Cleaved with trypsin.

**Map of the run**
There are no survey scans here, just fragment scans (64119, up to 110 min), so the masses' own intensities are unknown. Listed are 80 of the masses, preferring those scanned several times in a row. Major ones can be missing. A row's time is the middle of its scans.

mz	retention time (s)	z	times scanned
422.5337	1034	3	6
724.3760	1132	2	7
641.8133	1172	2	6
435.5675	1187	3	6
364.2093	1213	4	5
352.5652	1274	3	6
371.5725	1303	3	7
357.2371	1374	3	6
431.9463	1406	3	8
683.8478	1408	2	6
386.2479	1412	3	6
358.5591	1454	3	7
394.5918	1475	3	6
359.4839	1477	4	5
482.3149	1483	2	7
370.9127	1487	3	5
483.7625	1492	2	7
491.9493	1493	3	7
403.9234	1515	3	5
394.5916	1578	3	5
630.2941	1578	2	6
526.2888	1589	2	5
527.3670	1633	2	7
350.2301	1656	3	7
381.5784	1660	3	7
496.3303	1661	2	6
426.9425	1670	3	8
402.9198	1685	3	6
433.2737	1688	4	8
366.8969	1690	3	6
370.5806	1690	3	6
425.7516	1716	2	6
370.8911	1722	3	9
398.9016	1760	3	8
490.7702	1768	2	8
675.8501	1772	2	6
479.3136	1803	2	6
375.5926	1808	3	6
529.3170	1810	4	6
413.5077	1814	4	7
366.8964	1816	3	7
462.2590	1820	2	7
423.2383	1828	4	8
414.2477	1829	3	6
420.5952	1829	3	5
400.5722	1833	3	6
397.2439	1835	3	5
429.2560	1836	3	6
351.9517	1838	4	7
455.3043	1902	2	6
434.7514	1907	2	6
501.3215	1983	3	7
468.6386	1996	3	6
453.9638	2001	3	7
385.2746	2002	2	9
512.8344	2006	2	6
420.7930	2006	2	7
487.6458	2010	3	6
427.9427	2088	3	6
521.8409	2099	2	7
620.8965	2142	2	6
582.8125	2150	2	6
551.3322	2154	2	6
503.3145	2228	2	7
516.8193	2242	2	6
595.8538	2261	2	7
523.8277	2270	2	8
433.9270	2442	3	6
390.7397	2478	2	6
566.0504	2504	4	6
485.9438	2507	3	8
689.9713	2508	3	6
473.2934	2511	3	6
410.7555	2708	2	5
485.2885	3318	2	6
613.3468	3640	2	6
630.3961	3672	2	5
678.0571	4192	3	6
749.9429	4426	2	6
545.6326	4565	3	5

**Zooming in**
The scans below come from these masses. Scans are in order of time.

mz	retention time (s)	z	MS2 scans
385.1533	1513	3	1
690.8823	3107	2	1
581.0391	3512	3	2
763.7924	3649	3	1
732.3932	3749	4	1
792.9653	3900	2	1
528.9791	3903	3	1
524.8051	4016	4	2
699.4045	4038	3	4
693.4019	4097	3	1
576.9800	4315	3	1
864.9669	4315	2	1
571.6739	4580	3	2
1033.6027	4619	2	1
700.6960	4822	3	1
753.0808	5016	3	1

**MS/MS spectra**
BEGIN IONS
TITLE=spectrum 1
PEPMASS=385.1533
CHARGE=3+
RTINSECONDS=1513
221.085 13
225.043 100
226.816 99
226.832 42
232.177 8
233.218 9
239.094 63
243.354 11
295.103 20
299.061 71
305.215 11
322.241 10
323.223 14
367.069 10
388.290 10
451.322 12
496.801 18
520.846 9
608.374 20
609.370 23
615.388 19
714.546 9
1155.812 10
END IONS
Assigned peaks: none made
Best match: no confident match

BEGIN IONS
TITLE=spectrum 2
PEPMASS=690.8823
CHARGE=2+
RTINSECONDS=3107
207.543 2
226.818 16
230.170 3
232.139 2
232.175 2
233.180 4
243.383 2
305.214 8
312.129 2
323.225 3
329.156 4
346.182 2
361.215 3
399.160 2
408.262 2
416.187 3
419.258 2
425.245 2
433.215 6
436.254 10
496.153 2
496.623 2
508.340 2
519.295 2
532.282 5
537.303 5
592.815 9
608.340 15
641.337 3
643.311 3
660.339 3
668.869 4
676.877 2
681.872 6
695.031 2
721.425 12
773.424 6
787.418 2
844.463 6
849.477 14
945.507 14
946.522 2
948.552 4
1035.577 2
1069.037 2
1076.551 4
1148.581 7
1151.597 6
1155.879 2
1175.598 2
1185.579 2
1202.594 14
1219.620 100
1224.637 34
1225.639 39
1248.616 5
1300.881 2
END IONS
Assigned peaks:
- 608.340: b3
- 945.507: y9
- 849.477: b5
- 721.425: b4
- 436.254: b1
- 305.214: intact tag
- 773.424: y7
- 844.463: y8
- 681.872: parent-H2O^2+
- 433.215: y4
- 532.282: y5
- 537.303: b2
- 948.552: b6
- 329.156: y3-NH3
- 643.311: y6-NH3
- 416.187: y4-NH3
- 660.339: y6
- 232.139: y2
- 346.182: y3
- 408.262: a1
- 1035.577: b7
- 519.295: b2-H2O
Best match: (tmtpro)-MTALQVSNGR
Probability correct: 99%

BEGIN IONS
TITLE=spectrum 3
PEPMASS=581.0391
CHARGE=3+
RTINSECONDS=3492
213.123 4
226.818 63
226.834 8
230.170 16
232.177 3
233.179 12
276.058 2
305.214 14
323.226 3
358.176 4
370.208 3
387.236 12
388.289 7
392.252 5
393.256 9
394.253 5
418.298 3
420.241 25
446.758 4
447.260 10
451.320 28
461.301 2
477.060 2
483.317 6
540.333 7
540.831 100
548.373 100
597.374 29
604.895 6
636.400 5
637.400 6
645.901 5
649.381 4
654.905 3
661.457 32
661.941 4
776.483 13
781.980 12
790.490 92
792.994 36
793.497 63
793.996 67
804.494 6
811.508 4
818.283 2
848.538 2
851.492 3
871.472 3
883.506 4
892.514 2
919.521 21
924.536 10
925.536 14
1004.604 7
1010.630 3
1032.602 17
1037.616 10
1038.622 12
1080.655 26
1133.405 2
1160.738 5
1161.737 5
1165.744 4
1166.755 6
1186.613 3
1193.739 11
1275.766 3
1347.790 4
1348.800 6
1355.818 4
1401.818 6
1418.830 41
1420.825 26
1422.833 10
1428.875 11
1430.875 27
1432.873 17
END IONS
Assigned peaks:
- 540.831: b4^2+
- 548.373: y2
- 661.457: y3
- 597.374: b5^2+
- 451.320: y1
- 1080.655: b4
- 420.241: b1
- 305.214: intact tag
- 776.483: y4
- 1193.739: b5
- 483.317: b3^2+
- 604.895: y5^2+
- 645.901: b6^2+
- 1165.744: a5
Best match: (tmtpro)-DLK(tmtpro)DIPK(tmtpro)
Probability correct: 95%

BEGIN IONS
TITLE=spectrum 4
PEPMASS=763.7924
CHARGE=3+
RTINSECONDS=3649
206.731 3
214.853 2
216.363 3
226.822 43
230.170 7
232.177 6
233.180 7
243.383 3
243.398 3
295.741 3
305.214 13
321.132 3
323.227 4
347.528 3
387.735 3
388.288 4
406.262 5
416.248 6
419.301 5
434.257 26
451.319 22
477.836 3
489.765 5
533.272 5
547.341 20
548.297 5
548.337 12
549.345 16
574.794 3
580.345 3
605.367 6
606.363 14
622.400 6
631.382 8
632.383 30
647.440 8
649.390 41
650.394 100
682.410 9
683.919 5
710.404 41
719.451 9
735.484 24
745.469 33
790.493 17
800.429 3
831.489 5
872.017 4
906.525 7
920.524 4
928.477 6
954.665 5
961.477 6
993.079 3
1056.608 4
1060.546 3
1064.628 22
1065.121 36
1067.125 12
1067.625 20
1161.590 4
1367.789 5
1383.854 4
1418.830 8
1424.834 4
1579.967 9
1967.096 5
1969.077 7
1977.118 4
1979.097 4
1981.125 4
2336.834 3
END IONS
Assigned peaks:
- 710.404: b3
- 434.257: b1
- 451.319: y1
- 547.341: b2
- 790.493: y9^2+
- 305.214: intact tag
- 682.410: a3
- 1579.967: y9
- 906.525: b5
- 954.665: y3
- 406.262: a1
- 683.919: y7-NH3^2+
- 872.017: y10^2+
- 1383.854: y7
- 477.836: y3^2+
Best match: (tmtpro)-ELYPVNSEVAK(tmtpro)K(tmtpro)
Probability correct: 99%

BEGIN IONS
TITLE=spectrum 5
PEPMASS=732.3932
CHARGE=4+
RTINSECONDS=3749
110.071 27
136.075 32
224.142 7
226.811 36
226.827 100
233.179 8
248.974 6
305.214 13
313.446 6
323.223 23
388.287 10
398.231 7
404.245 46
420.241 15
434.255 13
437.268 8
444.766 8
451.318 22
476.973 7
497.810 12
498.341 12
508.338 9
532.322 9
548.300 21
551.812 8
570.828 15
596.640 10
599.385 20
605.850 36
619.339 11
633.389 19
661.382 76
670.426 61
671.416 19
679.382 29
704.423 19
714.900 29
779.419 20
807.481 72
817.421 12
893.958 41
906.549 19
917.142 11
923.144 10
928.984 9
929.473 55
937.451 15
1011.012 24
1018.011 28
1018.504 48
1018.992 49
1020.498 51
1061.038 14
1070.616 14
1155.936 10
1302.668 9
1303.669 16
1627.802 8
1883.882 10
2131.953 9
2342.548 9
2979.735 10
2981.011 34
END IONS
Assigned peaks:
- 807.481: y7
- 670.426: y6
- 929.473: b12^2+
- 404.245: y7^2+
- 893.958: b11^2+
- 605.850: b6^2+
- 136.075: immonium Y
- 679.382: b7^2+
- 714.900: b8^2+
- 110.071: immonium H
- 1011.012: b13^2+
- 779.419: b9^2+
- 599.385: y5
- 906.549: y8
- 570.828: y10^2+
- 305.214: intact tag
- 497.810: b4^2+
- 498.341: y4
- 619.339: y11-H2O^2+
- 532.322: b5-H2O^2+
Best match: (tmtpro)-AEGK(tmtpro)SEFAENDAYVHATPLIR
Probability correct: 98%

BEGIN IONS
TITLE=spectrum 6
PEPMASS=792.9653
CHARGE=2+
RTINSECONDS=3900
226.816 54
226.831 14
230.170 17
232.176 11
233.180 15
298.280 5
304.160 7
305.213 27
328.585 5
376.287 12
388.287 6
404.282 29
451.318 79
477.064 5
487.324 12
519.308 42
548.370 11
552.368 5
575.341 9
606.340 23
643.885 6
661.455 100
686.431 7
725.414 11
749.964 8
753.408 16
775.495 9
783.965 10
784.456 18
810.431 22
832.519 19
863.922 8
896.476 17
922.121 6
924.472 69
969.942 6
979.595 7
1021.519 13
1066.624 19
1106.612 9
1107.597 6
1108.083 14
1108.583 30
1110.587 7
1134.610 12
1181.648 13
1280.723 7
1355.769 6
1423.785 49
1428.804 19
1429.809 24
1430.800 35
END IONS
Assigned peaks:
- 661.455: y3
- 451.318: y1
- 924.472: b6
- 519.308: b2
- 404.282: b1
- 305.213: intact tag
- 606.340: b3
- 810.431: b5
- 832.519: y5
- 1066.624: y7
- 784.456: parent-NH3^2+
- 896.476: a6
- 753.408: b4
- 1181.648: y8
- 1021.519: b7
- 1134.610: b8
- 376.287: a1
- 725.414: a4
- 783.965: parent-H2O^2+
- 775.495: y4
- 1106.612: a8
- 979.595: y6
Best match: (tmtpro)-VDSFGNPIK(tmtpro)
Probability correct: 99%

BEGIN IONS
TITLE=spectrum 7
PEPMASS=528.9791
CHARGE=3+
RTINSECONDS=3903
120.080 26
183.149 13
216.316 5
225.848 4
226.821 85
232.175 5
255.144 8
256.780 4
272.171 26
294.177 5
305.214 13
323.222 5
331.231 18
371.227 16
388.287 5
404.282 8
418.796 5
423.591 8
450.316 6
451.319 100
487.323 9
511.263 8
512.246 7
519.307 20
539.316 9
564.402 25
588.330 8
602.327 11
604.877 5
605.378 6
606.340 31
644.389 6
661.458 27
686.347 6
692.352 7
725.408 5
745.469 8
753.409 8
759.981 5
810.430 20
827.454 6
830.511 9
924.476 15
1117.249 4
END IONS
The same neutral mass as scan 6, at another charge and at about the same time. Recurring here: scan 6's b1, b2, b3, b4, b5, b6, y1 and y3.
Assigned peaks:
- 451.319: y1
- 606.340: b3
- 661.458: y3
- 120.080: immonium F
- 564.402: y2
- 519.307: b2
- 810.430: b5
- 331.231: y3^2+
- 924.476: b6
- 305.214: intact tag
- 588.330: b3-H2O
- 753.409: b4
- 404.282: b1
Best match: (tmtpro)-VDSFGNPIK(tmtpro)
Probability correct: 99%

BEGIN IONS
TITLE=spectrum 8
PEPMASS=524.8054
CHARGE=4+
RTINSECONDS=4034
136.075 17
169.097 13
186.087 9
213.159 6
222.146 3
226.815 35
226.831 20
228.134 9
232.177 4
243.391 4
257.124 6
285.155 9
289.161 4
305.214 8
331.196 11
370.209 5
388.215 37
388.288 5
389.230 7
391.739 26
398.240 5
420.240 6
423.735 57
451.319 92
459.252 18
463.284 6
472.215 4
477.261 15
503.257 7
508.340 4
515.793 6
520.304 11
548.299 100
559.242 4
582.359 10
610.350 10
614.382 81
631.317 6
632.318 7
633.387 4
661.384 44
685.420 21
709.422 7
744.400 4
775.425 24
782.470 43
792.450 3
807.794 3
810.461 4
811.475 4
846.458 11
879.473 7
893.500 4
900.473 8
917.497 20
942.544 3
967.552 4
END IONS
Assigned peaks:
- 548.299: b3
- 451.319: y1
- 614.382: y2
- 661.384: b4
- 782.470: y4
- 391.739: y4^2+
- 775.425: b5
- 685.420: y3
- 917.497: b7
- 459.252: b2-H2O
- 136.075: immonium Y
- 477.261: b2
- 169.097: int(PA)
- 846.458: b6
- 520.304: parent-H2O^4+
- 228.134: int(LN)
- 186.087: int(NA)
- 285.155: int(VGQ)
- 305.214: intact tag
- 900.473: b7-NH3
- 213.159: int(IV)
- 257.124: int(NAA)
- 420.240: b1
- 370.209: int(ALNA)
- 398.240: int(IVGQ)
- 893.500: y5-NH3
- 633.387: a4
- 967.552: y6
Best match: (tmtpro)-N(deam)GALNAAIVGQPAYK(tmtpro)
Probability correct: 99%

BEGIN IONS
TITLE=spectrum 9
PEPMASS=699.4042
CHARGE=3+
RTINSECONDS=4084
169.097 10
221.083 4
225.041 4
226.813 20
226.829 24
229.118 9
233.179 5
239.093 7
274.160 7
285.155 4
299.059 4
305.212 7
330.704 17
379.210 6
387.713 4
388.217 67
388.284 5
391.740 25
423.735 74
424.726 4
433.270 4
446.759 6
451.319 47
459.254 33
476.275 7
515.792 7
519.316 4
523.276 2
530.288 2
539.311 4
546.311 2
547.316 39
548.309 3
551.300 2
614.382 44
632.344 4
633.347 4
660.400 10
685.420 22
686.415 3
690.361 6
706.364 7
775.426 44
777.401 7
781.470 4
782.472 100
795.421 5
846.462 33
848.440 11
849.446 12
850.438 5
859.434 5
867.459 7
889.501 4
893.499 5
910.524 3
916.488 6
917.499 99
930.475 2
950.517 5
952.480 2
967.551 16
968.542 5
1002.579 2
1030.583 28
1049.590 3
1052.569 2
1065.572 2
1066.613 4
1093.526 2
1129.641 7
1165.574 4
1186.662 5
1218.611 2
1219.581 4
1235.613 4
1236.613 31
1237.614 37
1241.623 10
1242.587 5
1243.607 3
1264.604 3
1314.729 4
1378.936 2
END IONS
Same neutral mass as scan 8, in a different charge state. A modification may sit on another residue here, which would move the fragments between the two sites. The peaks in common include scan 8's b6, b7, y1, y2, y3, y4, y4^2+ and y6.
Assigned peaks:
- 782.472: y4
- 917.499: b7
- 451.319: y1
- 614.382: y2
- 775.426: b5
- 547.316: b3
- 459.254: b2-NH3
- 846.462: b6
- 1030.583: b8
- 391.740: y4^2+
- 685.420: y3
- 967.551: y6
- 660.400: b4
- 169.097: int(PA)
- 229.118: int(LN(deam))
- 476.275: b2
- 305.212: intact tag
- 1129.641: b9
- 893.499: y5-NH3
- 950.517: y6-NH3
- 1186.662: b10
- 1066.613: y7
- 889.501: a7
- 1314.729: b11
- 519.316: a3
- 285.155: int(VGQ)
- 910.524: y5
- 1049.590: y7-NH3
- 530.288: b3-NH3
Best match: (tmtpro)-NGALN(deam)AAIVGQPAYK(tmtpro)
Probability correct: 99%

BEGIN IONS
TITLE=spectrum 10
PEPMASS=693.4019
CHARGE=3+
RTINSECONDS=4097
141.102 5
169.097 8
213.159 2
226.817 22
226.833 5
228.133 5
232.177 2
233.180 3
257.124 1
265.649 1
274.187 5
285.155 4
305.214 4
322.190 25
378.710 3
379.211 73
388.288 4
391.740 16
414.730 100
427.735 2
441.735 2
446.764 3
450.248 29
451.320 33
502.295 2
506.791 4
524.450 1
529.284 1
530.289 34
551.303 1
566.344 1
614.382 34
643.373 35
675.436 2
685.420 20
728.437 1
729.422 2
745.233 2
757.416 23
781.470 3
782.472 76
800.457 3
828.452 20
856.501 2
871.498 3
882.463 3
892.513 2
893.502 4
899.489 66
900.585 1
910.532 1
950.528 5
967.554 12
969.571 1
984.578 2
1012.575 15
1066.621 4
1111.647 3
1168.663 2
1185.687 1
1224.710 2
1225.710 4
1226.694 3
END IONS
Against scan 9, the neutral mass is about 18.01 Da lighter. Shared peaks include that scan's y1, y2, y3, y4, y4^2+, y5, y6 and y7. Shifted by that mass: that scan's b5 to 757.416, b6 to 828.452, b7 to 899.489, b8 to 1012.575, b9 to 1111.647.
Assigned peaks:
- 782.472: y4
- 899.489: b7
- 643.373: b4
- 530.289: b3
- 614.382: y2
- 451.320: y1
- 757.416: b5
- 685.420: y3
- 828.452: b6
- 391.740: y4^2+
- 1012.575: b8
- 967.554: y6
- 169.097: int(PA)
- 141.102: int(PA-CO)
- 950.528: y6-NH3
- 228.133: int(LN)
- 285.155: int(VGQ)
- 1066.621: y7
- 893.502: y5-NH3
- 305.214: intact tag
- 871.498: a7
- 800.457: a6
- 1111.647: b9
- 882.463: b7-NH3
- 984.578: a8
- 1168.663: b10
- 213.159: int(IV)
- 729.422: a5
- 502.295: a3
- 257.124: int(NAA)
- 910.532: y5
Best match: (tmtpro)-N(-nh3)GALNAAIVGQPAYK(tmtpro)
Probability correct: 70%
Alternative assignments: anything else - 30%

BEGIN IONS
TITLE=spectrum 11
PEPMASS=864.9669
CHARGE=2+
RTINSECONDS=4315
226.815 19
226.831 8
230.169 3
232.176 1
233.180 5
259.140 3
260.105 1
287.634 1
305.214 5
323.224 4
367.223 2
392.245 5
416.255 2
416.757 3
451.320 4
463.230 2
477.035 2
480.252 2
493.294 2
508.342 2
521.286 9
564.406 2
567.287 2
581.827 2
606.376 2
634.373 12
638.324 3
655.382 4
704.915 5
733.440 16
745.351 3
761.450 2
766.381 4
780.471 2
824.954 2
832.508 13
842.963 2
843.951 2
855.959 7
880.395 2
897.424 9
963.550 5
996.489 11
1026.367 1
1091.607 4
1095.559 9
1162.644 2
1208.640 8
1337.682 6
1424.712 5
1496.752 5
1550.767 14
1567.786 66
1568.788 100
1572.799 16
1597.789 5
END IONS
Assigned peaks:
- 733.440: b4
- 832.508: b5
- 634.373: b3
- 996.489: y9
- 1095.559: y10
- 521.286: b2
- 897.424: y8
- 1208.640: y11
- 855.959: parent-H2O^2+
- 1337.682: y12
- 963.550: b6
- 392.245: b1
- 305.214: intact tag
- 766.381: y7
- 1091.607: b7
- 638.324: y6
- 259.140: y2-NH3
- 463.230: y4-NH3
- 567.287: y5
- 606.376: a3
- 1162.644: b8
- 480.252: y4
- 493.294: a2
- 880.395: y8-NH3
Best match: (tmtpro)-SELVVMQASGFTR
Probability correct: 99%

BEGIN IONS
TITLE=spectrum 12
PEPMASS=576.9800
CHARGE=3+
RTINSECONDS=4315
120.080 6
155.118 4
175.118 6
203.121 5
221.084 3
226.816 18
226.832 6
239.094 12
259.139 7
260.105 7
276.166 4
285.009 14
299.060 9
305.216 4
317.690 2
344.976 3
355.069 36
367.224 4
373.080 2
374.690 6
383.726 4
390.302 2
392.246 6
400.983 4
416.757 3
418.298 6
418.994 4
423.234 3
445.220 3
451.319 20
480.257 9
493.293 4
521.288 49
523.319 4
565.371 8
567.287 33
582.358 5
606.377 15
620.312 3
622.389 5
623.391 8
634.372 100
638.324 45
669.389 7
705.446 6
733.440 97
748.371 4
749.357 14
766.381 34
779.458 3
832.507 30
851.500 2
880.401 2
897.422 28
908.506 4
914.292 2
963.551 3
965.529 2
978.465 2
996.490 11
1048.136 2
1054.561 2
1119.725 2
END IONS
Same neutral mass as scan 11, at another charge and at about the same time. Shared peaks include scan 11's b5, b6, y4, y5, y6, y7, y8 and y9.
Assigned peaks:
- 634.372: b3
- 733.440: b4
- 521.288: b2
- 638.324: y6
- 766.381: y7
- 567.287: y5
- 832.507: b5
- 897.422: y8
- 606.377: a3
- 749.357: y7-NH3
- 996.490: y9
- 480.257: y4
- 259.139: y2-NH3
- 260.105: int(MQ)
- 175.118: y1
- 705.446: a4
- 392.246: b1
- 374.690: y7-H2O^2+
- 120.080: immonium F
- 748.371: y7-H2O
- 493.293: a2
- 305.216: intact tag
- 276.166: y2
- 620.312: y6-H2O
- 423.234: y3
- 963.551: b6
- 880.401: y8-NH3
Best match: (tmtpro)-SELVVMQASGFTR
Probability correct: 99%

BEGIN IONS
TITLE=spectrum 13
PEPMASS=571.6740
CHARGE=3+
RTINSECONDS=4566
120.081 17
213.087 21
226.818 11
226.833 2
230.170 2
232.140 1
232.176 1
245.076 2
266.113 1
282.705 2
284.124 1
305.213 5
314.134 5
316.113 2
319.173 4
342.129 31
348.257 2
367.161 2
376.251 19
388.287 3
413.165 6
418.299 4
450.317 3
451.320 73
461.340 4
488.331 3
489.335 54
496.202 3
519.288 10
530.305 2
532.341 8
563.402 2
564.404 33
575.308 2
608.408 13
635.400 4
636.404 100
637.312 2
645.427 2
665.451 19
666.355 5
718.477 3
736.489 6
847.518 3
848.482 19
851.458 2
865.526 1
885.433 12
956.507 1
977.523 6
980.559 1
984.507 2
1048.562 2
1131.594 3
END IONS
Assigned peaks:
- 636.404: b3
- 451.320: y1
- 489.335: b2
- 564.404: y2
- 342.129: int(PDE)
- 213.087: int(PD)
- 376.251: b1
- 665.451: y3
- 848.482: b5
- 120.081: immonium F
- 608.408: a3
- 736.489: y4
- 977.523: b6
- 413.165: int(PDEA)
- 305.213: intact tag
- 461.340: a2
- 718.477: y4-H2O
- 1131.594: b8-H2O
- 847.518: y5-H2O
- 348.257: a1
- 1048.562: b7
- 316.113: int(DEA)
- 530.305: y7-H2O^2+
- 245.076: int(DE)
- 282.705: y2^2+
- 980.559: y6
- 865.526: y5
Best match: (tmtpro)-ALFPDEATLK(tmtpro)
Probability correct: 99%

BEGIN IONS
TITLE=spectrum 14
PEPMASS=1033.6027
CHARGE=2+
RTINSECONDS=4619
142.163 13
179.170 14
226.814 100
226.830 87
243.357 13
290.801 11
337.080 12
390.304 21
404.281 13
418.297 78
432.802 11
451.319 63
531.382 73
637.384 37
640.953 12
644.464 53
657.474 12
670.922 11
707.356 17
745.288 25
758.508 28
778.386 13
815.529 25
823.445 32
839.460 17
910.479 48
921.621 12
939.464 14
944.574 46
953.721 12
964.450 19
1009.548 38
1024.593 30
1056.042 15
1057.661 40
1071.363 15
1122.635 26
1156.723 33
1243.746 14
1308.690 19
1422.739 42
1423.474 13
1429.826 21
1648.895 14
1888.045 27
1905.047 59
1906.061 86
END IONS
Assigned peaks:
- 418.297: b1
- 531.382: b2
- 451.319: y1
- 644.464: b3
- 910.479: y6
- 944.574: b6
- 1422.739: y11
- 1057.661: b7
- 1009.548: y7
- 637.384: y3
- 1156.723: b8
- 823.445: y5
- 1024.593: parent-H2O^2+
- 758.508: b4
- 1122.635: y8
- 815.529: b5
- 1429.826: b11
- 390.304: a1
- 1308.690: y10
- 1243.746: b9
- 1648.895: y13
Best match: (tmtpro)-LLINGELVSGEGEK(tmtpro)
Probability correct: 99%

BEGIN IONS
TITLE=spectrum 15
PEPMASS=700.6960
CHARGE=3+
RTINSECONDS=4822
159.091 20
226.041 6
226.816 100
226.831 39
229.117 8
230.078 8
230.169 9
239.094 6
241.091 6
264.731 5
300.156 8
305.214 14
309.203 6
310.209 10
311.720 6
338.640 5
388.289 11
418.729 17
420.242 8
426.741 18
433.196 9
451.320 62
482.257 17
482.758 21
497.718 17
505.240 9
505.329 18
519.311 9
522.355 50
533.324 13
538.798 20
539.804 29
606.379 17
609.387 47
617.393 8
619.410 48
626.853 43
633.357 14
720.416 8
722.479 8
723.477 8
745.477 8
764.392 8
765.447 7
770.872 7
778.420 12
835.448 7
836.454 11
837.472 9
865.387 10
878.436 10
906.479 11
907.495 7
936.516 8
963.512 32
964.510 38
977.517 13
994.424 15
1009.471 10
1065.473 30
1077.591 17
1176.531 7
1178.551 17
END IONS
Assigned peaks:
- 305.214: intact tag
- 633.357: b3
- 977.517: y10
- 778.420: y7
- 906.479: y9
- 878.436: b5
- 1009.471: b6
- 519.311: b2
- 764.392: b4
- 420.242: b1
Best match: (tmtpro)-DVNMNMIAGAGSAIQFR at M+1
Probability correct: 90%

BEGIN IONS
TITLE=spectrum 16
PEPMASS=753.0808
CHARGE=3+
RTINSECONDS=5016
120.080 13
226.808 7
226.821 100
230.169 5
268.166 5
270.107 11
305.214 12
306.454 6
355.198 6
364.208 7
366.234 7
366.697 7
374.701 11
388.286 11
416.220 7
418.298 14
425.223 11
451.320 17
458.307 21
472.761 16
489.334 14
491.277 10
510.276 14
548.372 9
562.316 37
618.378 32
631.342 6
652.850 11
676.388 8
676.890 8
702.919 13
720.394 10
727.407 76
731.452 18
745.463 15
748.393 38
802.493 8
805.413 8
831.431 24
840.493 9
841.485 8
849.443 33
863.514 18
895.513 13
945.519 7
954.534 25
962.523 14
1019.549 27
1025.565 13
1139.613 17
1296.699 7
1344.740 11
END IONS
Assigned peaks:
- 727.407: y7
- 748.393: b4
- 562.316: b3
- 849.443: b5
- 1019.549: b7
- 954.534: y9
- 831.431: b5-H2O
- 458.307: y4
- 1139.613: y11
- 962.523: b6
- 1025.565: y10
- 305.214: intact tag
- 270.107: int(PGD)
- 720.394: a4
- 491.277: b2
- 840.493: y8
- 364.208: y7^2+
- 268.166: int(LPG)
Best match: (tmtpro)-DAAWTLGVNANLPGDIAVR
Probability correct: 99%

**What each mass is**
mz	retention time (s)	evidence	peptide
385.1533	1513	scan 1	unassigned
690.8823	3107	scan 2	(tmtpro)-MTALQVSNGR
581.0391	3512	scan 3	(tmtpro)-DLK(tmtpro)DIPK(tmtpro)
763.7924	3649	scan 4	(tmtpro)-ELYPVNSEVAK(tmtpro)K(tmtpro)
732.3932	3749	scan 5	(tmtpro)-AEGK(tmtpro)SEFAENDAYVHATPLIR
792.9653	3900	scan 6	(tmtpro)-VDSFGNPIK(tmtpro)
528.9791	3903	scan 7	(tmtpro)-VDSFGNPIK(tmtpro)
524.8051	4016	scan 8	(tmtpro)-N(deam)GALNAAIVGQPAYK(tmtpro)
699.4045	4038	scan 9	(tmtpro)-NGALN(deam)AAIVGQPAYK(tmtpro)
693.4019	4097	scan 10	(tmtpro)-N(-nh3)GALNAAIVGQPAYK(tmtpro) (uncertain)
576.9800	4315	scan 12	(tmtpro)-SELVVMQASGFTR
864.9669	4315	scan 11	(tmtpro)-SELVVMQASGFTR
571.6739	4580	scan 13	(tmtpro)-ALFPDEATLK(tmtpro)
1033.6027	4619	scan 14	(tmtpro)-LLINGELVSGEGEK(tmtpro)
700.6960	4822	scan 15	(tmtpro)-DVNMNMIAGAGSAIQFR at M+1
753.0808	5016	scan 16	(tmtpro)-DAAWTLGVNANLPGDIAVR